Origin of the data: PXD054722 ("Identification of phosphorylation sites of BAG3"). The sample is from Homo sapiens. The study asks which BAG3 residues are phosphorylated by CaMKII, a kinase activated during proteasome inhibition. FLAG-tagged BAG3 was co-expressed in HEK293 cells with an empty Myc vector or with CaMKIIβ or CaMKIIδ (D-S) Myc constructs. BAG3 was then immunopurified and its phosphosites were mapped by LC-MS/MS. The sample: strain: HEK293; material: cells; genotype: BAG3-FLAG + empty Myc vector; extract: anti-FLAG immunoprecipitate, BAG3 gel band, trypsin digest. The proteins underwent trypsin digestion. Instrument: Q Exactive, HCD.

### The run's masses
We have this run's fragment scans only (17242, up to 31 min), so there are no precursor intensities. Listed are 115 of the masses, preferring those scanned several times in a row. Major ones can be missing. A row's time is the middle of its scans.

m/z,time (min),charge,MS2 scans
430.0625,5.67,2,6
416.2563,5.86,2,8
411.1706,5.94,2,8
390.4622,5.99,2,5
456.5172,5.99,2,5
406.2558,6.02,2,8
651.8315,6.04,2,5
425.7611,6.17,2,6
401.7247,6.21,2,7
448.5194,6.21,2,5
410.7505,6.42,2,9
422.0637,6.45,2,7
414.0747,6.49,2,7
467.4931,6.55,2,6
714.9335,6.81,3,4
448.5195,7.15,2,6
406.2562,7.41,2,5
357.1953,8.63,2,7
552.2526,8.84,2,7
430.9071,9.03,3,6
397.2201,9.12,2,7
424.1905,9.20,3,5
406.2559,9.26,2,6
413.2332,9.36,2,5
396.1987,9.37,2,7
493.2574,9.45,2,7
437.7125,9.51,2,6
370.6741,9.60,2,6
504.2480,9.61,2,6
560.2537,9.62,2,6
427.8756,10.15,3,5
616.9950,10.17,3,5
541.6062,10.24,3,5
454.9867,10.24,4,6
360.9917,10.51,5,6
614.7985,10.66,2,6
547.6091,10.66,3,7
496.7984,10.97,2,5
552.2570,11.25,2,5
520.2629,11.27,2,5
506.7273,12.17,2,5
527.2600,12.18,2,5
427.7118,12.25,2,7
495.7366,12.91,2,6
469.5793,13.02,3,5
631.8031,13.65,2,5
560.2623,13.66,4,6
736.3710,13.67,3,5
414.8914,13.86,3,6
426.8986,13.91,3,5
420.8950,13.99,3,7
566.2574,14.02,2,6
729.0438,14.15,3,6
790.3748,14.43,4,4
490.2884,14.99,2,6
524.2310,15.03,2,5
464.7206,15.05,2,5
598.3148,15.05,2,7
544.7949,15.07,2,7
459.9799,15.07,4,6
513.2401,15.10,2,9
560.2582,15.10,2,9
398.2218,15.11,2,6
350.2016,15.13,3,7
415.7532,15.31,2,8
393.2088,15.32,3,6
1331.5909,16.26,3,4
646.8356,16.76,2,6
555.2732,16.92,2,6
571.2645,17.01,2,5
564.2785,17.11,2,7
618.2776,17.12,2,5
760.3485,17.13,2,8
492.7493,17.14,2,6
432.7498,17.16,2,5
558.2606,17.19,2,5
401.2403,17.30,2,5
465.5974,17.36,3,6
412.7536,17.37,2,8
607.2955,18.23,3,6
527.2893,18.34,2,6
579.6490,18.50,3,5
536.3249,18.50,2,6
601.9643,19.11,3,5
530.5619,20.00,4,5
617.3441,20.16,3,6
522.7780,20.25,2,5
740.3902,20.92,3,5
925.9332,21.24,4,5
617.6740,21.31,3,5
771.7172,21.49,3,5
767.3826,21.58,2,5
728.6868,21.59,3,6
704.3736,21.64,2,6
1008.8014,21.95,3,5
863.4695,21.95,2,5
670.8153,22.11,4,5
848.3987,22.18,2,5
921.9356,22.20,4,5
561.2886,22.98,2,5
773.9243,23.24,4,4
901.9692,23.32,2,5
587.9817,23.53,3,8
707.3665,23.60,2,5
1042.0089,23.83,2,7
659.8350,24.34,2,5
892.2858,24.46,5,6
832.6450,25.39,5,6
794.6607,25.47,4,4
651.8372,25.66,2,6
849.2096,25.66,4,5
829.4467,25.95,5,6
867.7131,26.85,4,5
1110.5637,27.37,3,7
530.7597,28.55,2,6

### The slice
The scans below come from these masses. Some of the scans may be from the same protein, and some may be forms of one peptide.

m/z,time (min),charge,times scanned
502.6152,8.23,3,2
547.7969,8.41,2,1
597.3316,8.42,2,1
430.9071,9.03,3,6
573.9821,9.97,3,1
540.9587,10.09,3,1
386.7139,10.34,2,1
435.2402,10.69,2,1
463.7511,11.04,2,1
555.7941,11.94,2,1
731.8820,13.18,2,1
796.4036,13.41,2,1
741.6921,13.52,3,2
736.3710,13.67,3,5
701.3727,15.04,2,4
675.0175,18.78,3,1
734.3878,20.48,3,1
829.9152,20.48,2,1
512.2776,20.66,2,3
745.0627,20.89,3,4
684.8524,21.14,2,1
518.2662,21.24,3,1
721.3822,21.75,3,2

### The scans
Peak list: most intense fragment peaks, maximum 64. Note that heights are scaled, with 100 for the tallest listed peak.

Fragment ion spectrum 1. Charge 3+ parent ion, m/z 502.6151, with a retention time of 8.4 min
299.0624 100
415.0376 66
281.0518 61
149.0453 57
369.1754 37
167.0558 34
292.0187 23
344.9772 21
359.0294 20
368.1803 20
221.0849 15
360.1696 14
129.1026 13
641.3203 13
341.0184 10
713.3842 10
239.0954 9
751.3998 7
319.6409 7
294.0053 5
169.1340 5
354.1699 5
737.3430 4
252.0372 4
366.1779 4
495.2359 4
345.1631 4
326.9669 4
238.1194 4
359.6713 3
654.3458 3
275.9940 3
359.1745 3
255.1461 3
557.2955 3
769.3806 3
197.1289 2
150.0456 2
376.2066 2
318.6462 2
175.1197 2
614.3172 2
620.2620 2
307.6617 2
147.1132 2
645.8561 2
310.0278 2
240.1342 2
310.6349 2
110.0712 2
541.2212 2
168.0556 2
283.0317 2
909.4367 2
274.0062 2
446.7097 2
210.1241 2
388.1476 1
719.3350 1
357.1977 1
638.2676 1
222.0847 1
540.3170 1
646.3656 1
Top candidate: SKPVSQKPPPPSEK, tentative
Source protein: BAG family molecular chaperone regulator 3 (BAG3, O95817), if the peptide is right
Explained peaks: 129.1026 is y1-H2O, 147.1132 is y1, 376.2066 is y7(2+), 557.2955 is y5, 645.8561 is y12(2+), 654.3458 is y6, 751.3998 is y7

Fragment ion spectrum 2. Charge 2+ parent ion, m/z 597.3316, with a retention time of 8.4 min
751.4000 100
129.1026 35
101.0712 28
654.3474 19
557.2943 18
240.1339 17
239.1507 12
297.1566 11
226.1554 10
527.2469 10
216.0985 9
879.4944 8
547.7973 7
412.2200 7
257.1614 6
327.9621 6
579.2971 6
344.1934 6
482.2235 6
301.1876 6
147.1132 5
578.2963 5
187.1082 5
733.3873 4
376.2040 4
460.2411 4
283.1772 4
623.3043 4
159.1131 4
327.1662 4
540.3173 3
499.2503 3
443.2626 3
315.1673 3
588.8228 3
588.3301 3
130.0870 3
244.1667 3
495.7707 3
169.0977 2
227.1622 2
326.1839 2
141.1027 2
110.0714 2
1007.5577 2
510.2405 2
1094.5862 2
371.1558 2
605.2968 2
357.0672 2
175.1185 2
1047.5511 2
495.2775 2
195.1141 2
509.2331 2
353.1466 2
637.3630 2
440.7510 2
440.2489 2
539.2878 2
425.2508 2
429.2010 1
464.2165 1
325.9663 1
Top candidate: VSQKPPPPSEK, firm
Source protein: BAG family molecular chaperone regulator 3 (BAG3, O95817)
Explained peaks: 101.0712 is Imm-Q, 129.1026 is y1-H2O, 130.0870 is y1-NH3, 147.1132 is y1, 159.1131 is a2, 169.0977 is b2-H2O, 187.1082 is b2, 195.1141 is int(PP), 216.0985 is int(SQ), 226.1554 is int(KP), 257.1614 is int(QK), 297.1566 is b3-H2O, 315.1673 is b3, 326.1839 is int(SQK-H2O), 344.1934 is int(SQK), 376.2040 is y7(2+), 425.2508 is b4-H2O, 440.2489 is y8(2+), 440.7510 is y8(2+) 13C, 443.2626 is b4, 460.2411 is y4, 495.2775 is y9-H2O(2+), 495.7707 is y9-NH3(2+), 539.2878 is y5-H2O, 540.3173 is b5, 547.7973 is y10(2+), 557.2943 is y5, 588.3301 is prec-H2O(2+), 588.8228 is prec-NH3(2+), 605.2968 is int(PPPPSE), 637.3630 is b6, 654.3474 is y6, 733.3873 is y7-H2O, 751.4000 is y7, 879.4944 is y8, 1007.5577 is y9, 1047.5511 is b10, 1094.5862 is y10

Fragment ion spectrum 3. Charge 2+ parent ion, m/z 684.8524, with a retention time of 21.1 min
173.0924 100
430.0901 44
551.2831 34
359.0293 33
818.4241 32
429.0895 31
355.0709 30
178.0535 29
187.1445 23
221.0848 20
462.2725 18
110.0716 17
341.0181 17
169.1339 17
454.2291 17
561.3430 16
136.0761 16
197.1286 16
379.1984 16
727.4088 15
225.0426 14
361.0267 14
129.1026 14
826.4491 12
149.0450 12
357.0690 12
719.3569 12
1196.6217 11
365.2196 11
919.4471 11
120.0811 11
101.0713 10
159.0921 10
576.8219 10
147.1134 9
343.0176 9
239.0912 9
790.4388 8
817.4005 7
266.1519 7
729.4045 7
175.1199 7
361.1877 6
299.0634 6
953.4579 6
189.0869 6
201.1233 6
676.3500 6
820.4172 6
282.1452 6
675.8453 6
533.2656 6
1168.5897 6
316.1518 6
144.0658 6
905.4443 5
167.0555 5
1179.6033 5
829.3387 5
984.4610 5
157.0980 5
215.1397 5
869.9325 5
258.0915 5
Top candidate: VPPAPVPC[Carbamidomethyl]PPPSPG, firm
Source protein: BAG family molecular chaperone regulator 3 (BAG3, O95817)
Explained peaks: 169.1339 is a2, 173.0924 is y2, 197.1286 is b2, 266.1519 is int(PPA), 282.1452 is int(PPS), 365.2196 is b4, 379.1984 is int(PPPS), 454.2291 is y5, 462.2725 is b5, 551.2831 is y6, 561.3430 is b6, 675.8453 is prec-H2O(2+), 676.3500 is prec-H2O(2+) 13C, 818.4241 is b8, 1196.6217 is b12

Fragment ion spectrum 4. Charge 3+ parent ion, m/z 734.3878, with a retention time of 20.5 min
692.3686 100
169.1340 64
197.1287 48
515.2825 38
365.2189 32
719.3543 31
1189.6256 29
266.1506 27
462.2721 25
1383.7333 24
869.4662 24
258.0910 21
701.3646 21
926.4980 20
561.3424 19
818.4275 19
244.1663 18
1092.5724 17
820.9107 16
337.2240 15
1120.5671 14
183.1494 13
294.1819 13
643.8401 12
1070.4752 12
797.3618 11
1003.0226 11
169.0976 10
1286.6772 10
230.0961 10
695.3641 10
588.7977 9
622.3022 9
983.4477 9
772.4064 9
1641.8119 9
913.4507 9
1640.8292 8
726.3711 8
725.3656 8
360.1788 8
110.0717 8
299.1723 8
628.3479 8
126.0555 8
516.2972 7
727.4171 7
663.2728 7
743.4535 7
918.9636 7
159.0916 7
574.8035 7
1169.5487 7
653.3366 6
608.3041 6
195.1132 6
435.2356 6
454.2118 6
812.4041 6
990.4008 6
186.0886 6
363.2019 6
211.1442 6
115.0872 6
Relative to scan 3, this peptide measures about 832.45 Da heavier. The peaks in common include scan 3's b2, b4, b5, b6 and b8. Moved by the same mass: that scan's y5 to 1286.6772 (y14 here), y6 to 1383.7333 (y15 here).
Top candidate: VPPAPVPC[Carbamidomethyl]PPPS[Dehydrated]PGPSAVPSSPK, good
Source protein: BAG family molecular chaperone regulator 3 (BAG3, O95817)
Explained peaks: 169.0976 is int(PA), 169.1340 is a2, 195.1132 is int(PP), 197.1287 is b2, 230.0961 is int(PC[Carbamidomethyl]-CO), 244.1663 is y2, 258.0910 is int(PC[Carbamidomethyl]), 266.1506 is int(PPA), 294.1819 is b3, 337.2240 is a4, 363.2019 is int(PPAP), 365.2189 is b4, 435.2356 is y9(2+), 454.2118 is int(PVPC[Carbamidomethyl]), 462.2721 is b5, 515.2825 is y5, 561.3424 is b6, 622.3022 is int(PAPVPC[Carbamidomethyl]), 643.8401 is y14(2+), 692.3686 is y15(2+), 701.3646 is y22(3+), 812.4041 is y17-NH3(2+), 818.4275 is b8, 820.9107 is y17(2+), 869.4662 is y9, 918.9636 is y19(2+), 926.4980 is y10, 1003.0226 is y21(2+), 1092.5724 is y12, 1189.6256 is y13, 1286.6772 is y14, 1383.7333 is y15, 1640.8292 is y17

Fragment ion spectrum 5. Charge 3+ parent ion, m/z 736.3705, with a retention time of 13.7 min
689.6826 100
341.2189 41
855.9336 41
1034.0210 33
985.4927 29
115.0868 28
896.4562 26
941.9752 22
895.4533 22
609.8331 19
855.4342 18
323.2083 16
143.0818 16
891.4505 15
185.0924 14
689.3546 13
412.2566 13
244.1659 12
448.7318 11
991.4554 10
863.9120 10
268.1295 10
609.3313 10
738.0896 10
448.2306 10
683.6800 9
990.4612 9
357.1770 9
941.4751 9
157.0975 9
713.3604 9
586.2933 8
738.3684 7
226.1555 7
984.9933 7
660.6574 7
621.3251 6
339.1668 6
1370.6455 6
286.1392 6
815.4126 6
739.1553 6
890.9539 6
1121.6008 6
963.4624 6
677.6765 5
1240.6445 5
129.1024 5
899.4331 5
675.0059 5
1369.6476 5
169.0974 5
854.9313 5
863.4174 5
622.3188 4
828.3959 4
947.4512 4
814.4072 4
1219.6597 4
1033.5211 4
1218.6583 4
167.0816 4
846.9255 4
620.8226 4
Top candidate: AAPSTAPAEATPPKPGEAEAPPK + a sodium ion in place of a proton (+21.982 Da) (site open), tentative
Source protein: BAG family molecular chaperone regulator 3 (BAG3, O95817), if the peptide is right
Explained peaks: 115.0868 is a2, 129.1024 is y1-H2O, 143.0818 is b2, 226.1555 is y2-H2O, 244.1659 is y2, 268.1295 is int(PST-H2O), 286.1392 is int(PST), 323.2083 is y3-H2O, 341.2189 is y3, 357.1770 is int(APST), 412.2566 is y4, 448.2306 is y9(2+), 609.3313 is y12(2+), 854.9313 is y17(2+), 895.4533 is y9, 990.4612 is b11

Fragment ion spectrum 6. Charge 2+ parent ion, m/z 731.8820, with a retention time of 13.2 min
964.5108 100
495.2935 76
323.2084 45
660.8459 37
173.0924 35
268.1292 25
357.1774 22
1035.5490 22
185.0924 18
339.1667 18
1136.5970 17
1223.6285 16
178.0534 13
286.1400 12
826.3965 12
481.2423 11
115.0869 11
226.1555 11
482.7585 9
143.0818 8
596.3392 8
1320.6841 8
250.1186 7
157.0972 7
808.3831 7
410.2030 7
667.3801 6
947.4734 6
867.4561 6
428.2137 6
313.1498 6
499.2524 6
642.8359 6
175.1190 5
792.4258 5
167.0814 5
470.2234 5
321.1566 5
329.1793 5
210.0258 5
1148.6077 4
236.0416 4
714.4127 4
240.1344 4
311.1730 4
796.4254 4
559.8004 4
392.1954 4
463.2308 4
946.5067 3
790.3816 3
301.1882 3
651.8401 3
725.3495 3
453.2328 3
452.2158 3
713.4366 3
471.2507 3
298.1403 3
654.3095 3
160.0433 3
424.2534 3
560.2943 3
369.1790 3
Top candidate: AAPSTAPAEATPPKPG, firm
Source protein: BAG family molecular chaperone regulator 3 (BAG3, O95817)
Explained peaks: 115.0869 is a2, 143.0818 is b2, 157.0972 is int(PS-CO), 167.0814 is int(PS-H2O), 173.0924 is y2, 185.0924 is int(PS), 226.1555 is int(PK), 240.1344 is b3, 268.1292 is int(PST-H2O), 286.1400 is int(PST), 298.1403 is int(PAE), 301.1882 is y3, 323.2084 is int(PPK), 357.1774 is int(APST), 369.1790 is int(APAE), 410.2030 is b5-H2O, 424.2534 is int(TPPK), 428.2137 is b5, 470.2234 is int(PAEAT), 481.2423 is b6-H2O, 482.7585 is y10(2+), 495.2935 is y5, 499.2524 is b6, 559.8004 is y12-H2O(2+), 560.2943 is y12-NH3(2+), 596.3392 is y6, 651.8401 is y14-H2O(2+), 660.8459 is y14(2+), 667.3801 is y7, 796.4254 is y8, 867.4561 is y9, 946.5067 is y10-H2O, 964.5108 is y10, 1035.5490 is y11, 1136.5970 is y12, 1223.6285 is y13, 1320.6841 is y14

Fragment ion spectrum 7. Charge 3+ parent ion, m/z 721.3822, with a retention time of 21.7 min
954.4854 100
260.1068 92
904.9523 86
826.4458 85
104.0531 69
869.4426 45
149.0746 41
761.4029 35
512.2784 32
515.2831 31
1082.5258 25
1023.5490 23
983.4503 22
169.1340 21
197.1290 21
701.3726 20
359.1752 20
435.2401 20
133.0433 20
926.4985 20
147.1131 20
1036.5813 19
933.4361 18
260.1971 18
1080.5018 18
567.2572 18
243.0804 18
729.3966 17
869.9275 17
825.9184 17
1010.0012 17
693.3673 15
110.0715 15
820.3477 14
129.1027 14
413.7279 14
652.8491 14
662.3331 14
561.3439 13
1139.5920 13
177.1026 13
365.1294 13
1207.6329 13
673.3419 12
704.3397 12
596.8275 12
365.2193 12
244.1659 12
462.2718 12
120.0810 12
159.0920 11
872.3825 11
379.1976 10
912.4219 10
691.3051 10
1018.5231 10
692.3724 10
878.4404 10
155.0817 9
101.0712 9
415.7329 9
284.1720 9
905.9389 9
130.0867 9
Relative to scan 4, the neutral mass is about 39.02 Da lighter. The peaks in common include scan 4's b2, b4, b5, b6, y2, y5, y9(2+) and y10.
Top candidate: VPPAPVPCPPPSPGPSAVPSSPK, firm
Source protein: BAG family molecular chaperone regulator 3 (BAG3, O95817)
Explained peaks: 129.1027 is y1-H2O, 130.0867 is y1-NH3, 147.1131 is y1, 169.1340 is a2, 197.1290 is b2, 244.1659 is y2, 365.2193 is b4, 379.1976 is int(PPPS), 435.2401 is y9(2+), 462.2718 is b5, 512.2784 is y11(2+), 515.2831 is y5, 561.3439 is b6, 652.8491 is y14(2+), 692.3724 is y15-H2O(2+), 701.3726 is y15(2+), 761.4029 is b8, 926.4985 is y10, 1023.5490 is y11, 1139.5920 is b12, 1207.6329 is y13

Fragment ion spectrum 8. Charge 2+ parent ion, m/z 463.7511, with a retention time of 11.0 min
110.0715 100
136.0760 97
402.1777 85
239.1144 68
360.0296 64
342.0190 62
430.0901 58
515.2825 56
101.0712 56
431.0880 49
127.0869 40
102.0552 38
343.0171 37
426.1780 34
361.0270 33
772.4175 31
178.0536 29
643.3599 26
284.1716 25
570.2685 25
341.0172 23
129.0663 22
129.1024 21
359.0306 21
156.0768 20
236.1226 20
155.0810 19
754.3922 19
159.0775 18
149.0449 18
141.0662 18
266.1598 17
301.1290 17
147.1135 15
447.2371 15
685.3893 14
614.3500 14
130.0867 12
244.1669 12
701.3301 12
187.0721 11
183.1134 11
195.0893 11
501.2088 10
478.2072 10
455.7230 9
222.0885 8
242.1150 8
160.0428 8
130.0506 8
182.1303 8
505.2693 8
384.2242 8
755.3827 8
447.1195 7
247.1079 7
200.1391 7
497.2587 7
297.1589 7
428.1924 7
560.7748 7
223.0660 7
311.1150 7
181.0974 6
Against scan 7, the neutral mass is about 1235.64 Da lighter. Shared peaks include scan 7's y1, y2 and y5.
Top candidate: GPSAVPSSPK, good
Source protein: BAG family molecular chaperone regulator 3 (BAG3, O95817)
Explained peaks: 127.0869 is a2, 129.1024 is y1-H2O, 130.0867 is y1-NH3, 147.1135 is y1, 155.0810 is b2, 242.1150 is b3, 244.1669 is y2, 515.2825 is y5, 614.3500 is y6, 685.3893 is y7, 755.3827 is y8-NH3, 772.4175 is y8

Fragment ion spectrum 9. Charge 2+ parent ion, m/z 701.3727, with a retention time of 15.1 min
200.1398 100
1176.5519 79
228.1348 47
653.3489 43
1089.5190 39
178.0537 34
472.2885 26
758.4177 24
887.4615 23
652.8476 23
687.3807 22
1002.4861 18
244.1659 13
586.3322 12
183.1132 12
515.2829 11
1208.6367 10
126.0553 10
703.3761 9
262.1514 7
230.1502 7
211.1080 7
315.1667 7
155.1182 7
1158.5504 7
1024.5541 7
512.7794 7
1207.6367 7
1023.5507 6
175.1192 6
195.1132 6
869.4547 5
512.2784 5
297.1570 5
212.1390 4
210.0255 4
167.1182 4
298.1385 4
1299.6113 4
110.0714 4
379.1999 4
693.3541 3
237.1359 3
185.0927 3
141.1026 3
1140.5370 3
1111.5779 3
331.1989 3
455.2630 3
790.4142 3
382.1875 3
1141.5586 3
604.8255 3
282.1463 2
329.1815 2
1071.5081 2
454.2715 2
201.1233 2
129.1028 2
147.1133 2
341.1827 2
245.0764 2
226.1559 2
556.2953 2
Against scan 8, this peptide measures about 475.24 Da heavier. The peaks in common include that scan's y1, y2 and y5.
Top candidate: PPPSPGPSAVPSSPK, firm
Source protein: BAG family molecular chaperone regulator 3 (BAG3, O95817)
Explained peaks: 129.1028 is y1-H2O, 147.1133 is y1, 167.1182 is a2, 195.1132 is b2, 226.1559 is y2-H2O, 244.1659 is y2, 331.1989 is y3, 379.1999 is b4, 512.2784 is y11(2+), 512.7794 is y11(2+) 13C, 515.2829 is y5, 652.8476 is y14(2+), 869.4547 is b10-H2O, 887.4615 is b10, 1023.5507 is y11, 1024.5541 is y11 13C, 1207.6367 is y13

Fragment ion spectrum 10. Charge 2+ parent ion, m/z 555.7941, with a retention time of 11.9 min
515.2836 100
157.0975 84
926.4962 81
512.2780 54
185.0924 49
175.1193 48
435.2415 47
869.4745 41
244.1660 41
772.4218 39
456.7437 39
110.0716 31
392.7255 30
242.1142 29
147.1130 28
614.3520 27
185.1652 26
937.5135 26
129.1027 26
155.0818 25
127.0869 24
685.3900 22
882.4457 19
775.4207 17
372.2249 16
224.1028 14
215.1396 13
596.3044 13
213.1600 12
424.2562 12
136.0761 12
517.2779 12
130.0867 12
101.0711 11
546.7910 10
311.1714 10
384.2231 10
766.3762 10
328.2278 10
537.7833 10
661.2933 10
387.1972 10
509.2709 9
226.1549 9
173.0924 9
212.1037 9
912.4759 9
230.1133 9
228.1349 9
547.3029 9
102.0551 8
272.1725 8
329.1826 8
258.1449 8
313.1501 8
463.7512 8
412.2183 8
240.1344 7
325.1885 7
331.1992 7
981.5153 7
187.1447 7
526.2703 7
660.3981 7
Relative to scan 8, the neutral mass is about 184.09 Da heavier. Shared peaks include scan 8's y1, y2, y5, y6, y7 and y8.
Top candidate: SPGPSAVPSSPK, firm
Source protein: BAG family molecular chaperone regulator 3 (BAG3, O95817)
Explained peaks: 127.0869 is int(PG-CO), 129.1027 is y1-H2O, 130.0867 is y1-NH3, 147.1130 is y1, 155.0818 is int(PG), 157.0975 is a2, 185.0924 is b2, 224.1028 is b3-H2O, 226.1549 is y2-H2O, 240.1344 is int(SAV-H2O), 242.1142 is b3, 244.1660 is y2, 258.1449 is int(SAV), 313.1501 is int(GPSA), 331.1992 is y3, 435.2415 is y9(2+), 463.7512 is y10(2+), 509.2709 is int(PGPSAV), 512.2780 is y11(2+), 515.2836 is y5, 546.7910 is prec-H2O(2+), 596.3044 is b7, 614.3520 is y6, 685.3900 is y7, 772.4218 is y8, 869.4745 is y9, 926.4962 is y10

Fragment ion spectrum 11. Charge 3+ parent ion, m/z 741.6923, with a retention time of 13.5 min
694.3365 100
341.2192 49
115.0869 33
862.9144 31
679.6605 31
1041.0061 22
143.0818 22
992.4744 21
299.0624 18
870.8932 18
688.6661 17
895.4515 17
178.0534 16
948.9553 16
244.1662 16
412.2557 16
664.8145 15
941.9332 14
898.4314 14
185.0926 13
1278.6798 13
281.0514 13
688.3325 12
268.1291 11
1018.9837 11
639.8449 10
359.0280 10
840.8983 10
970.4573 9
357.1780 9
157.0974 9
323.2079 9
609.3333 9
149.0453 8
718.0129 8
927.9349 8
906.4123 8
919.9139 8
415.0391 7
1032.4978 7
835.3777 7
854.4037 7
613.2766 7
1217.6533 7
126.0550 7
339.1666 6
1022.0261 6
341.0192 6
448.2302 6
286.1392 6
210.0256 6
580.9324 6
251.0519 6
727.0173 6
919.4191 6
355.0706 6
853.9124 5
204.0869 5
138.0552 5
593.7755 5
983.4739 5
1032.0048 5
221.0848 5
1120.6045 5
Against scan 6, the neutral mass is about 760.31 Da heavier. The peaks in common include that scan's b2. Moved by the same mass, divided by the ion's charge: that scan's y10(2+) to 862.9144 (y17(2+) here), y14(2+) to 1041.0061 (y21(2+) here).
Top candidate: AAPSTAPAEATPPKPGEAEAPPK with a calcium ion in place of two protons (+37.947 Da) (unlocalised), good
Source protein: BAG family molecular chaperone regulator 3 (BAG3, O95817)
Explained peaks: 115.0869 is a2, 143.0818 is b2, 157.0974 is int(PS-CO), 185.0926 is int(PS), 244.1662 is y2, 268.1291 is int(PST-H2O), 286.1392 is int(PST), 323.2079 is y3-H2O, 341.2192 is y3, 357.1780 is int(APST), 412.2557 is y4, 448.2302 is y9(2+), 609.3333 is y12(2+), 664.8145 is b14(2+), 694.3365 is y21(3+), 718.0129 is y22(3+), 853.9124 is y17-H2O(2+), 854.4037 is y17-NH3(2+), 862.9144 is y17(2+), 895.4515 is y9, 898.4314 is y18(2+), 906.4123 is b19(2+), 941.9332 is b20(2+), 948.9553 is y19(2+), 983.4739 is y20-H2O(2+), 992.4744 is y20(2+), 1032.0048 is y21-H2O(2+), 1032.4978 is y21-NH3(2+), 1041.0061 is y21(2+), 1120.6045 is y11, 1217.6533 is y12

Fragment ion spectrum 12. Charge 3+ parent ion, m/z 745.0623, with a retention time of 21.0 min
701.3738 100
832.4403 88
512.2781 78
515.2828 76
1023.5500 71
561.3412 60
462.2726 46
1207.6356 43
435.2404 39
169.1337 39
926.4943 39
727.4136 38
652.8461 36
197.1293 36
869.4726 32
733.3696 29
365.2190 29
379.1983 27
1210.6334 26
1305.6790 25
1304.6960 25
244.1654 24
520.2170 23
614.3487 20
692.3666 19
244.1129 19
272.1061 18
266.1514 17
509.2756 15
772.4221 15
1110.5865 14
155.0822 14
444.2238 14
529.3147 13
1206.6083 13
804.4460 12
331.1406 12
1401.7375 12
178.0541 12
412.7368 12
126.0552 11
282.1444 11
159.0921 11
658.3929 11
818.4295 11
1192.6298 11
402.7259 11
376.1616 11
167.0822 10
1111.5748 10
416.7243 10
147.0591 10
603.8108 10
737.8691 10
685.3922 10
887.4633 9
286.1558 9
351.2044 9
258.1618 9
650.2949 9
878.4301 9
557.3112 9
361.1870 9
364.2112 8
Compared with scan 7, the neutral mass is about 71.04 Da heavier. Shared peaks include that scan's y5, y9(2+), y10, y11, y11(2+), y13, y14(2+) and y15(2+). Moved by the same mass: that scan's b8 to 832.4403, b12 to 1210.6334.
Top candidate: VPPAPVPC[Propionamide]PPPSPGPSAVPSSPK, good
Source protein: BAG family molecular chaperone regulator 3 (BAG3, O95817)
Explained peaks: 155.0822 is int(PG), 169.1337 is a2, 197.1293 is b2, 244.1129 is int(PC[Propionamide]-CO), 244.1654 is y2, 266.1514 is int(PPA), 272.1061 is int(PC[Propionamide]), 282.1444 is int(PPS), 365.2190 is b4, 379.1983 is int(PPPS), 435.2404 is y9(2+), 462.2726 is b5, 509.2756 is int(PGPSAV), 512.2781 is y11(2+), 515.2828 is y5, 561.3412 is b6, 614.3487 is y6, 650.2949 is int(PC[Propionamide]PPPS), 652.8461 is y14(2+), 658.3929 is b7, 685.3922 is y7, 692.3666 is y15-H2O(2+), 701.3738 is y15(2+), 772.4221 is y8, 804.4460 is a8, 832.4403 is b8, 869.4726 is y9, 926.4943 is y10, 1023.5500 is y11, 1110.5865 is y12, 1192.6298 is b12-H2O, 1207.6356 is y13, 1210.6334 is b12, 1304.6960 is y14, 1401.7375 is y15

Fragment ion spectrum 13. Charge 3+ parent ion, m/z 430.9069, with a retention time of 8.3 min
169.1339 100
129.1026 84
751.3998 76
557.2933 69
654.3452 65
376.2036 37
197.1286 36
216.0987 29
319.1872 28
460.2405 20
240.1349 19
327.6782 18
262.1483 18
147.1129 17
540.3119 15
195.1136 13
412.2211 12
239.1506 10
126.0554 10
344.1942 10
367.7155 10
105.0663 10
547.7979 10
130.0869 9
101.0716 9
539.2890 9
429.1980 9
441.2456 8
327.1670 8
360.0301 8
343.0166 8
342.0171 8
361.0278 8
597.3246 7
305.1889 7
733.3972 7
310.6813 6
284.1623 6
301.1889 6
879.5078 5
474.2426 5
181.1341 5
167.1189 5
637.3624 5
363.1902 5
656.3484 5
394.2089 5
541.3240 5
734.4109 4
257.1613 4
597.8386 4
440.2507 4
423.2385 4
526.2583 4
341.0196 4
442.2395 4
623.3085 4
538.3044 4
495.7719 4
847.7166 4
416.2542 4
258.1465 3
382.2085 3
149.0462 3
Relative to scan 2, this peptide measures about 97.05 Da heavier. Shared peaks include scan 2's y4, y5, y6, y7, y7(2+), y8, y8(2+) and y10(2+). Shifted by that mass: that scan's b2 to 284.1623 (b3 here), b3 to 412.2211 (b4 here), b4 to 540.3119 (b5 here), b5 to 637.3624 (b6 here), b6 to 734.4109 (b7 here).
Top candidate: PVSQKPPPPSEK, firm
Source protein: BAG family molecular chaperone regulator 3 (BAG3, O95817)
Explained peaks: 101.0716 is Imm-Q, 129.1026 is y1-H2O, 130.0869 is y1-NH3, 147.1129 is y1, 167.1189 is int(PP-CO), 169.1339 is a2, 195.1136 is int(PP), 197.1286 is b2, 216.0987 is int(SQ), 257.1613 is int(QK), 258.1465 is y2-H2O, 262.1483 is b5-NH3(2+), 284.1623 is b3, 319.1872 is b6(2+), 327.6782 is y6(2+), 344.1942 is int(SQK), 363.1902 is y3, 367.7155 is b7(2+), 376.2036 is y7(2+), 394.2089 is b4-H2O, 412.2211 is b4, 440.2507 is y8(2+), 441.2456 is int(SQKP), 460.2405 is y4, 495.7719 is y9-NH3(2+), 539.2890 is y5-H2O, 540.3119 is b5, 547.7979 is y10(2+), 557.2933 is y5, 597.3246 is y11(2+), 637.3624 is b6, 654.3452 is y6, 733.3972 is y7-H2O, 734.4109 is b7, 751.3998 is y7, 879.5078 is y8

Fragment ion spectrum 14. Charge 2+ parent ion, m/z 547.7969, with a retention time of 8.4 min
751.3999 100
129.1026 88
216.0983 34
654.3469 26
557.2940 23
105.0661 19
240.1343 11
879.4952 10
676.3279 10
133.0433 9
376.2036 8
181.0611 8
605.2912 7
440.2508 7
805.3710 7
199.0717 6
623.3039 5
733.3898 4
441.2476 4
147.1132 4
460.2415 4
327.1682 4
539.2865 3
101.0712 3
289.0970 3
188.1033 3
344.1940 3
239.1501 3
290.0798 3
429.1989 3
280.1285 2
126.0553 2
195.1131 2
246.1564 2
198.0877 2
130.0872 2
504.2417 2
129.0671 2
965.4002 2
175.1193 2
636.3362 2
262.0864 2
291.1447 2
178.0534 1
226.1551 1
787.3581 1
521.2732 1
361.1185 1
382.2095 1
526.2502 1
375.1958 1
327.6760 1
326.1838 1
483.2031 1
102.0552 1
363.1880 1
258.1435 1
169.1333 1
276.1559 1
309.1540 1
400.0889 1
Compared with scan 2, the neutral mass is about 99.07 Da lighter. The peaks in common include scan 2's y1, y4, y5, y6, y7, y7(2+), y8 and y8(2+). Moved by the same mass: that scan's b3 to 216.0983 (b2 here), b4 to 344.1940 (b3 here), b5 to 441.2476 (b4 here).
Top candidate: SQKPPPPSEK, firm
Source protein: BAG family molecular chaperone regulator 3 (BAG3, O95817)
Explained peaks: 101.0712 is Imm-Q, 102.0552 is Imm-E, 129.1026 is y1-H2O, 130.0872 is y1-NH3, 147.1132 is y1, 188.1033 is a2, 195.1131 is int(PP), 198.0877 is b2-H2O, 199.0717 is b2-NH3, 216.0983 is b2, 226.1551 is int(KP), 258.1435 is y2-H2O, 276.1559 is y2, 326.1838 is b3-H2O, 327.1682 is b3-NH3, 327.6760 is y6(2+), 344.1940 is b3, 363.1880 is y3, 376.2036 is y7(2+), 440.2508 is y8(2+), 441.2476 is b4, 460.2415 is y4, 521.2732 is b5-NH3, 539.2865 is prec-NH3(2+), 557.2940 is y5, 605.2912 is int(PPPPSE), 636.3362 is y6-H2O, 654.3469 is y6, 733.3898 is y7-H2O, 751.3999 is y7, 879.4952 is y8

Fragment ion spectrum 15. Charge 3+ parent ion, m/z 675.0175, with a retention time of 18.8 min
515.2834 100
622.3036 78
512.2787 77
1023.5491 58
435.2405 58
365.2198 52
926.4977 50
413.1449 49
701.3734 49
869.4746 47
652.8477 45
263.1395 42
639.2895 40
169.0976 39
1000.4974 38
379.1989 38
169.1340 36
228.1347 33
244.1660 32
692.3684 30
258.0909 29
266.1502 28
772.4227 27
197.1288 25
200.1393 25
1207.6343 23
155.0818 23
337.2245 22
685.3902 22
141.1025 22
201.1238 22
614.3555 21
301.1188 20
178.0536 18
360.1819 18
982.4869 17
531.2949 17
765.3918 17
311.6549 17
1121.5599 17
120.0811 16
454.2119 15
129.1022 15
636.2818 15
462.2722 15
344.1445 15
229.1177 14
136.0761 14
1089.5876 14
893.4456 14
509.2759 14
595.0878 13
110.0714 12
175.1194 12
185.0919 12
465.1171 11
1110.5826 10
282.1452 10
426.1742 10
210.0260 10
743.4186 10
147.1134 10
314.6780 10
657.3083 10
Compared with scan 7, the neutral mass is about 139.09 Da lighter. Shared peaks include that scan's y5, y9(2+), y10, y11, y11(2+), y13, y14(2+) and y15(2+). Moved by the same mass: scan 7's b8 to 622.3036 (b6 here), b12 to 1000.4974 (b10 here).
Top candidate: PAPVPC[Carbamidomethyl]PPPSPGPSAVPSSPK, firm
Source protein: BAG family molecular chaperone regulator 3 (BAG3, O95817)
Explained peaks: 129.1022 is y1-H2O, 141.1025 is a2, 147.1134 is y1, 155.0818 is int(PG), 169.0976 is b2, 169.1340 is int(PV-CO), 185.0919 is int(PS), 197.1288 is int(PV), 244.1660 is y2, 258.0909 is int(PC[Carbamidomethyl]), 266.1502 is b3, 282.1452 is int(PPS), 337.2245 is a4, 365.2198 is b4, 379.1989 is int(PPPS), 435.2405 is y9(2+), 454.2119 is int(PVPC[Carbamidomethyl]), 462.2722 is b5, 509.2759 is int(PGPSAV), 512.2787 is y11(2+), 515.2834 is y5, 614.3555 is y6, 622.3036 is b6, 636.2818 is int(PC[Carbamidomethyl]PPPS), 652.8477 is y14(2+), 685.3902 is y7, 692.3684 is y15-H2O(2+), 701.3734 is y15(2+), 772.4227 is y8, 869.4746 is y9, 926.4977 is y10, 982.4869 is b10-H2O, 1000.4974 is b10, 1023.5491 is y11, 1110.5826 is y12, 1207.6343 is y13

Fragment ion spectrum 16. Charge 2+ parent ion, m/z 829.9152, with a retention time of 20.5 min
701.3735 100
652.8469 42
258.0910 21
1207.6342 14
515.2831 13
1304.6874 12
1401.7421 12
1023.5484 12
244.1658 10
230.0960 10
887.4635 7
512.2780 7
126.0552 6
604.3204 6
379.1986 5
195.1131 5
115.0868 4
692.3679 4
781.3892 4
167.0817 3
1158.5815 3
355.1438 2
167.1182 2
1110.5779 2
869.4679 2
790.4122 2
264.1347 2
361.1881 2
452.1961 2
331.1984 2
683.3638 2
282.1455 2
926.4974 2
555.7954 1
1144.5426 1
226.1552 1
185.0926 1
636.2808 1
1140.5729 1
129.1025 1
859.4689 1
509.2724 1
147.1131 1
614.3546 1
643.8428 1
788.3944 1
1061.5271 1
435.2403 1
Against scan 9, the neutral mass is about 257.09 Da heavier. Recurring here: that scan's y1, y2, y3, y5, y11, y11(2+), y13 and y14(2+). Shifted by that mass: that scan's b2 to 452.1961 (b4 here), b4 to 636.2808 (b6 here), b10 to 1144.5426 (b12 here).
Top candidate: PC[Carbamidomethyl]PPPSPGPSAVPSSPK, firm
Source protein: BAG family molecular chaperone regulator 3 (BAG3, O95817)
Explained peaks: 129.1025 is y1-H2O, 147.1131 is y1, 167.0817 is int(PS-H2O), 167.1182 is int(PP-CO), 185.0926 is int(PS), 195.1131 is int(PP), 226.1552 is y2-H2O, 230.0960 is a2, 244.1658 is y2, 258.0910 is b2, 264.1347 is int(PPS-H2O), 282.1455 is int(PPS), 331.1984 is y3, 355.1438 is b3, 379.1986 is int(PPPS), 435.2403 is y9(2+), 452.1961 is b4, 509.2724 is int(PGPSAV), 512.2780 is y11(2+), 515.2831 is y5, 555.7954 is y12(2+), 604.3204 is y13(2+), 614.3546 is y6, 636.2808 is b6, 643.8428 is y14-H2O(2+), 652.8469 is y14(2+), 692.3679 is y15-H2O(2+), 701.3735 is y15(2+), 781.3892 is y16(2+), 869.4679 is y9, 926.4974 is y10, 1023.5484 is y11, 1110.5779 is y12, 1144.5426 is b12, 1207.6342 is y13, 1304.6874 is y14, 1401.7421 is y15

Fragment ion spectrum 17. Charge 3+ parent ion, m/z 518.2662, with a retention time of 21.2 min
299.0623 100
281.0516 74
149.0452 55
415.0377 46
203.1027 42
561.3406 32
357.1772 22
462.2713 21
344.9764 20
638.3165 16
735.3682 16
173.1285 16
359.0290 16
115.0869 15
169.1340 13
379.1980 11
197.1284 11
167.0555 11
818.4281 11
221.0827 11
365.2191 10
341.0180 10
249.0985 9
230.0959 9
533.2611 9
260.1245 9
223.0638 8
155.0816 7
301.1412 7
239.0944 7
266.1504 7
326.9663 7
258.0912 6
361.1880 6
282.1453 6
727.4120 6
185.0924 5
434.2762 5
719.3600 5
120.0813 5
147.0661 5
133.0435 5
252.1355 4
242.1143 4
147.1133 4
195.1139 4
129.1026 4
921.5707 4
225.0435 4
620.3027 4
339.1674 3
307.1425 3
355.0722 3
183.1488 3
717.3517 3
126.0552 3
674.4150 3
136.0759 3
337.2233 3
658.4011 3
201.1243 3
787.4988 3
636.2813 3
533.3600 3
Against scan 3, this peptide measures about 184.09 Da heavier. The peaks in common include that scan's b2, b4, b5, b6 and b8. Moved by the same mass: scan 3's y2 to 357.1772 (y4 here), y5 to 638.3165 (y7 here), y6 to 735.3682 (y8 here).
Top candidate: VPPAPVPC[Carbamidomethyl]PPPSPGPS, firm
Source protein: BAG family molecular chaperone regulator 3 (BAG3, O95817)
Explained peaks: 133.0435 is Imm-C(cam), 169.1340 is a2, 185.0924 is y2-H2O, 197.1284 is b2, 203.1027 is y2, 242.1143 is y3-H2O, 252.1355 is int(PGP), 260.1245 is y3, 266.1504 is int(PPA), 282.1453 is int(PPS), 337.2233 is a4, 339.1674 is y4-H2O, 357.1772 is y4, 365.2191 is b4, 379.1980 is int(PPPS), 434.2762 is a5, 462.2713 is b5, 561.3406 is b6, 620.3027 is y7-H2O, 636.2813 is int(PC[Carbamidomethyl]PPPS), 638.3165 is y7, 717.3517 is y8-H2O, 735.3682 is y8, 818.4281 is b8

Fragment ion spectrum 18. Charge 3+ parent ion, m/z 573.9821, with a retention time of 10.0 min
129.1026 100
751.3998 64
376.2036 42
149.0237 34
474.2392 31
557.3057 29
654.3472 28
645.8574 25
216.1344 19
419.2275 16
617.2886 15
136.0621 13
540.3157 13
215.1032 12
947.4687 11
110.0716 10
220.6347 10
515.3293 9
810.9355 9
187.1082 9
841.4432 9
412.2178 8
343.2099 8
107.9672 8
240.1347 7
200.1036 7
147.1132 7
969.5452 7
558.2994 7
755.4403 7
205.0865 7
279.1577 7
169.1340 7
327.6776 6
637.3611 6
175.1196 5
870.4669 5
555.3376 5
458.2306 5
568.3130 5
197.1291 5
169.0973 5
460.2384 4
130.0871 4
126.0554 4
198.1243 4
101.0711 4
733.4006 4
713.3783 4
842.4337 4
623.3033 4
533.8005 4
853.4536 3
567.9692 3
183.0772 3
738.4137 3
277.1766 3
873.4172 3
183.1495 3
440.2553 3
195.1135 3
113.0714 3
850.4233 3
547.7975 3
Against scan 13, the neutral mass is about 429.23 Da heavier. Recurring here: that scan's y1, y4, y6, y6(2+), y7, y7(2+), y8(2+) and y10(2+). Shifted by that mass, divided by the ion's charge: that scan's b3 to 713.3783 (b7 here), b4 to 841.4432 (b8 here), b5 to 969.5452 (b9 here), b6(2+) to 533.8005 (b10(2+) here).
Top candidate: VDSKPVSQKPPPPSEK, firm
Source protein: BAG family molecular chaperone regulator 3 (BAG3, O95817)
Explained peaks: 101.0711 is Imm-Q, 129.1026 is y1-H2O, 130.0871 is y1-NH3, 147.1132 is y1, 187.1082 is a2, 215.1032 is b2, 327.6776 is y6(2+), 376.2036 is y7(2+), 412.2178 is b4-H2O, 440.2553 is y8(2+), 460.2384 is y4, 533.8005 is b10(2+), 540.3157 is int(PVSQK), 547.7975 is y10(2+), 645.8574 is y12(2+), 654.3472 is y6, 713.3783 is b7, 751.3998 is y7, 810.9355 is y15(2+), 841.4432 is b8, 969.5452 is b9

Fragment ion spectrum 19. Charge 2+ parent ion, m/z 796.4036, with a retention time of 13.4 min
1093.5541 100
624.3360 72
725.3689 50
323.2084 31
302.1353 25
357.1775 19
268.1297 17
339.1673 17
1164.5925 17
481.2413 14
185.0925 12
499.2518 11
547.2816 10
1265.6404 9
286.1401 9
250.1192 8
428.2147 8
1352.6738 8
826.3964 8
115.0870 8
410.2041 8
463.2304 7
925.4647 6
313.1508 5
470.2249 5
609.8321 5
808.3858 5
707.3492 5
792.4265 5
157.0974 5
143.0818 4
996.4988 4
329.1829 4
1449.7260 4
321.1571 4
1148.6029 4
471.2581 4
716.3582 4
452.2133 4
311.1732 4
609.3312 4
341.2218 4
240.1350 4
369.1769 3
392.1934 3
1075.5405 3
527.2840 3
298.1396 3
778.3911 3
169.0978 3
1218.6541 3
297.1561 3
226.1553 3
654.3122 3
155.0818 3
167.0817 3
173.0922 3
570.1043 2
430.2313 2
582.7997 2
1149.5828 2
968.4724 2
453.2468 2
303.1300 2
Relative to scan 6, this peptide measures about 129.04 Da heavier. Shared peaks include scan 6's b2, b3, b5 and b6. Moved by the same mass: that scan's y2 to 302.1353 (y3 here), y3 to 430.2313 (y4 here), y5 to 624.3360 (y6 here), y8 to 925.4647 (y9 here), y9 to 996.4988 (y10 here).
Top candidate: AAPSTAPAEATPPKPGE, firm
Source protein: BAG family molecular chaperone regulator 3 (BAG3, O95817)
Explained peaks: 115.0870 is a2, 143.0818 is b2, 155.0818 is int(PG), 157.0974 is int(PS-CO), 167.0817 is int(PS-H2O), 169.0978 is int(AP), 173.0922 is int(TA), 185.0925 is int(PS), 226.1553 is int(PK), 240.1350 is b3, 268.1297 is int(PST-H2O), 286.1401 is int(PST), 298.1396 is int(PAE), 302.1353 is y3, 323.2084 is int(PPK), 357.1775 is int(APST), 369.1769 is int(APAE), 410.2041 is b5-H2O, 428.2147 is b5, 430.2313 is y4, 470.2249 is int(PAEAT), 471.2581 is a6, 481.2413 is b6-H2O, 499.2518 is b6, 527.2840 is y5, 547.2816 is y11(2+), 582.7997 is y12(2+), 624.3360 is y6, 716.3582 is y15-H2O(2+), 925.4647 is y9, 968.4724 is b11, 996.4988 is y10, 1075.5405 is y11-H2O, 1093.5541 is y11, 1164.5925 is y12, 1265.6404 is y13, 1352.6738 is y14, 1449.7260 is y15

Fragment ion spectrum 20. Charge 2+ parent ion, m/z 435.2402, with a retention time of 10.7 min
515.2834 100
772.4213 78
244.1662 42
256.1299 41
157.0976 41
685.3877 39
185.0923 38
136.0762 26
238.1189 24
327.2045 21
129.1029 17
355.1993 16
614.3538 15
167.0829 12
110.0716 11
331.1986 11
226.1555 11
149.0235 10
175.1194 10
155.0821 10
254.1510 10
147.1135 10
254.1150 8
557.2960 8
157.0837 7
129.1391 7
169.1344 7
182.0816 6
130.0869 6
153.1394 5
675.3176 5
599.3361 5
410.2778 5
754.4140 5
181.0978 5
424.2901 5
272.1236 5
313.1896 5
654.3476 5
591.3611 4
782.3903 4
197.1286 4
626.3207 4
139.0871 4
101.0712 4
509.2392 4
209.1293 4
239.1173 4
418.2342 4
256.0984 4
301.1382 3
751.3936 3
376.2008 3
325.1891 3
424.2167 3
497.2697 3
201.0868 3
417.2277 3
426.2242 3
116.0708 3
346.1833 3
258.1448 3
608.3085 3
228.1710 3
Compared with scan 8, this peptide measures about 57.02 Da lighter. Recurring here: that scan's y1, y2, y5, y6, y7 and y8. Moved by the same mass: scan 8's b3 to 185.0923 (b2 here).
Top candidate: PSAVPSSPK, firm
Source protein: BAG family molecular chaperone regulator 3 (BAG3, O95817)
Explained peaks: 129.1029 is y1-H2O, 130.0869 is y1-NH3, 147.1135 is y1, 157.0976 is a2, 167.0829 is b2-H2O, 169.1344 is int(VP-CO), 185.0923 is b2, 197.1286 is int(VP), 226.1555 is y2-H2O, 238.1189 is b3-H2O, 244.1662 is y2, 254.1150 is int(PSS-H2O), 256.1299 is b3, 258.1448 is y5(2+), 272.1236 is int(PSS), 313.1896 is y3-H2O, 327.2045 is a4, 331.1986 is y3, 355.1993 is b4, 418.2342 is y4, 497.2697 is y5-H2O, 515.2834 is y5, 608.3085 is b7-H2O, 614.3538 is y6, 626.3207 is b7, 685.3877 is y7, 754.4140 is y8-H2O, 772.4213 is y8

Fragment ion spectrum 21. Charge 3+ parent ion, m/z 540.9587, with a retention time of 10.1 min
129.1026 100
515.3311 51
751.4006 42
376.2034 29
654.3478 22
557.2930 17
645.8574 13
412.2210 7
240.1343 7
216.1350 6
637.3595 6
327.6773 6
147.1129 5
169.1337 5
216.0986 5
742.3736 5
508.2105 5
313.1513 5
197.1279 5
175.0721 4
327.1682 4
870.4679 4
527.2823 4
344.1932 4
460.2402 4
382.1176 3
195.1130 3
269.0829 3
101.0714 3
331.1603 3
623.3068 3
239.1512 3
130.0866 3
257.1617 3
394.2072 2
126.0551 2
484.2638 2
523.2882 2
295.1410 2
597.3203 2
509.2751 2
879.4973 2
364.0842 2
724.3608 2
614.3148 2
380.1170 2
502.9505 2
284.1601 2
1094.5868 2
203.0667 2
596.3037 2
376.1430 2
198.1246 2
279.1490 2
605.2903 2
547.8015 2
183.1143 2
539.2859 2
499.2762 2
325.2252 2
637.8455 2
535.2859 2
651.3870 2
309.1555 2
Relative to scan 18, the neutral mass is about 99.07 Da lighter. The peaks in common include scan 18's y1, y4, y6, y6(2+), y7, y7(2+), y10(2+) and y12(2+). Moved by the same mass, divided by the ion's charge: scan 18's b7 to 614.3148 (b6 here), b8 to 742.3736 (b7 here), b9 to 870.4679 (b8 here), b10(2+) to 484.2638 (b9(2+) here).
Top candidate: DSKPVSQKPPPPSEK, firm
Source protein: BAG family molecular chaperone regulator 3 (BAG3, O95817)
Explained peaks: 101.0714 is Imm-Q, 129.1026 is y1-H2O, 130.0866 is y1-NH3, 147.1129 is y1, 169.1337 is int(PV-CO), 175.0721 is a2, 195.1130 is int(PP), 197.1279 is int(PV), 198.1246 is int(SK-H2O), 203.0667 is b2, 216.0986 is int(SQ), 216.1350 is int(SK), 257.1617 is int(QK), 279.1490 is y5(2+), 284.1601 is int(PVS), 313.1513 is b3-H2O, 325.2252 is int(KPV), 327.6773 is y6(2+), 331.1603 is b3, 344.1932 is int(SQK), 376.2034 is y7(2+), 412.2210 is int(PVSQ), 460.2402 is y4, 484.2638 is b9(2+), 509.2751 is b5-H2O, 527.2823 is b5, 535.2859 is prec-NH3(3+), 539.2859 is y5-H2O, 547.8015 is y10(2+), 557.2930 is y5, 596.3037 is b6-H2O, 605.2903 is int(PPPPSE), 614.3148 is b6, 645.8574 is y12(2+), 654.3478 is y6, 724.3608 is b7-H2O, 742.3736 is b7, 751.4006 is y7, 870.4679 is b8, 879.4973 is y8, 1094.5868 is y10

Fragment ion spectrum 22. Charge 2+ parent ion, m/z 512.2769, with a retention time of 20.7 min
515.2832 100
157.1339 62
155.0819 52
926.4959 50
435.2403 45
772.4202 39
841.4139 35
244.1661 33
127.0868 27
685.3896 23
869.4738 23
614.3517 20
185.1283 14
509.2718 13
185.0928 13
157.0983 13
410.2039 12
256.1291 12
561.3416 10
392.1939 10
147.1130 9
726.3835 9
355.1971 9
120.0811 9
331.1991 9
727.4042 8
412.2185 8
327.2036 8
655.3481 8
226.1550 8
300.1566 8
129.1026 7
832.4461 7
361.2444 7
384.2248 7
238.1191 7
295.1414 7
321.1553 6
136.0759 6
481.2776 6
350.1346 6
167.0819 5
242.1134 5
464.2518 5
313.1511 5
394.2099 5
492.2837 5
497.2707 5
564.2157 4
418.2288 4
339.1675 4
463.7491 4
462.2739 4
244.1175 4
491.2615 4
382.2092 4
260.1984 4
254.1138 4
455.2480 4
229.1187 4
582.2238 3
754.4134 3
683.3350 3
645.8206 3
Against scan 10, the neutral mass is about 87.03 Da lighter. The peaks in common include that scan's y5, y6, y7, y8, y9, y9(2+), y10 and y10(2+). Moved by the same mass: that scan's b3 to 155.0819 (b2 here), b7 to 509.2718 (b6 here).
Top candidate: PGPSAVPSSPK, firm
Source protein: BAG family molecular chaperone regulator 3 (BAG3, O95817)
Explained peaks: 127.0868 is a2, 129.1026 is y1-H2O, 147.1130 is y1, 155.0819 is b2, 157.0983 is int(PS-CO), 167.0819 is int(PS-H2O), 185.0928 is int(PS), 226.1550 is y2-H2O, 238.1191 is int(PSA-H2O), 242.1134 is int(GPS), 244.1661 is y2, 256.1291 is int(PSA), 313.1511 is int(GPSA), 321.1553 is b4-H2O, 331.1991 is y3, 339.1675 is b4, 355.1971 is int(PSAV), 382.2092 is a5, 392.1939 is b5-H2O, 410.2039 is b5, 418.2288 is y4, 435.2403 is y9(2+), 463.7491 is y10(2+), 481.2776 is a6, 491.2615 is b6-H2O, 497.2707 is y5-H2O, 509.2718 is b6, 515.2832 is y5, 614.3517 is y6, 685.3896 is y7, 754.4134 is y8-H2O, 772.4202 is y8, 869.4738 is y9, 926.4959 is y10

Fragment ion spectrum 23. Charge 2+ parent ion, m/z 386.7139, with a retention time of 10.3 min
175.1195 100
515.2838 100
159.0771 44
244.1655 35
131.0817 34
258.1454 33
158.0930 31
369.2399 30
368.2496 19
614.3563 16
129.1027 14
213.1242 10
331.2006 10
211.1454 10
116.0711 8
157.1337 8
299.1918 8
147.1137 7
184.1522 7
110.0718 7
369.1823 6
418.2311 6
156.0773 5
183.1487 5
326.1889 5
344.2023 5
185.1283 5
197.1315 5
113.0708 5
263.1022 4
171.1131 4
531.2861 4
Compared with scan 20, this peptide measures about 97.05 Da lighter. The peaks in common include that scan's y1, y2, y3, y4, y5 and y6. Shifted by that mass: that scan's b3 to 159.0771 (b2 here), b4 to 258.1454 (b3 here).
Top candidate: SAVPSSPK, firm
Source protein: BAG family molecular chaperone regulator 3 (BAG3, O95817)
Explained peaks: 129.1027 is y1-H2O, 131.0817 is a2, 147.1137 is y1, 159.0771 is b2, 171.1131 is int(AV), 244.1655 is y2, 258.1454 is b3, 331.2006 is y3, 418.2311 is y4, 515.2838 is y5, 614.3563 is y6

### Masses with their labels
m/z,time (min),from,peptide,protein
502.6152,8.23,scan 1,SKPVSQKPPPPSEK (uncertain),"BAG3, if the peptide is right"
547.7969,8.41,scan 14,SQKPPPPSEK,BAG3
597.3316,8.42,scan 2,VSQKPPPPSEK,BAG3
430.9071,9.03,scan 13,PVSQKPPPPSEK,BAG3
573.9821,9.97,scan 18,VDSKPVSQKPPPPSEK,BAG3
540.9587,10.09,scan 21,DSKPVSQKPPPPSEK,BAG3
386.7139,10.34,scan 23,SAVPSSPK,BAG3
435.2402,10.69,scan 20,PSAVPSSPK,BAG3
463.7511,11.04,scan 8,GPSAVPSSPK,BAG3
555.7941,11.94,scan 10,SPGPSAVPSSPK,BAG3
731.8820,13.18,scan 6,AAPSTAPAEATPPKPG,BAG3
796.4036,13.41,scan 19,AAPSTAPAEATPPKPGE,BAG3
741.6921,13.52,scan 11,AAPSTAPAEATPPKPGEAEAPPK with a calcium ion in place of two protons (+37.947 Da) (unlocalised),BAG3
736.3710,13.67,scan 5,"AAPSTAPAEATPPKPGEAEAPPK plus a sodium ion in place of a proton (+21.982 Da), site not determined (only a guess)","BAG3, if the peptide is right"
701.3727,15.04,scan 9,PPPSPGPSAVPSSPK,BAG3
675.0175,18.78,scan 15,PAPVPC[Carbamidomethyl]PPPSPGPSAVPSSPK,BAG3
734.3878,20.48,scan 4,VPPAPVPC[Carbamidomethyl]PPPS[Dehydrated]PGPSAVPSSPK,BAG3
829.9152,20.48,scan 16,PC[Carbamidomethyl]PPPSPGPSAVPSSPK,BAG3
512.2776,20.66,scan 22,PGPSAVPSSPK,BAG3
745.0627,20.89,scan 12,VPPAPVPC[Propionamide]PPPSPGPSAVPSSPK,BAG3
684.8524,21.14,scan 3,VPPAPVPC[Carbamidomethyl]PPPSPG,BAG3
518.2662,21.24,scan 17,VPPAPVPC[Carbamidomethyl]PPPSPGPS,BAG3
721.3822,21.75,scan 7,VPPAPVPCPPPSPGPSAVPSSPK,BAG3

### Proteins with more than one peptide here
- Scans 2, 3, 4, 6, 7, 8, 9, 10, 11, 12, 13, 14, 15, 16, 17, 18, 19, 20, 21, 22 and 23: 19 peptides of BAG family molecular chaperone regulator 3 (BAG3, O95817). These scans cover residues 346-361, 366-388 and 396-418 of its 575 residues. Scans 1 and 5 may belong here too.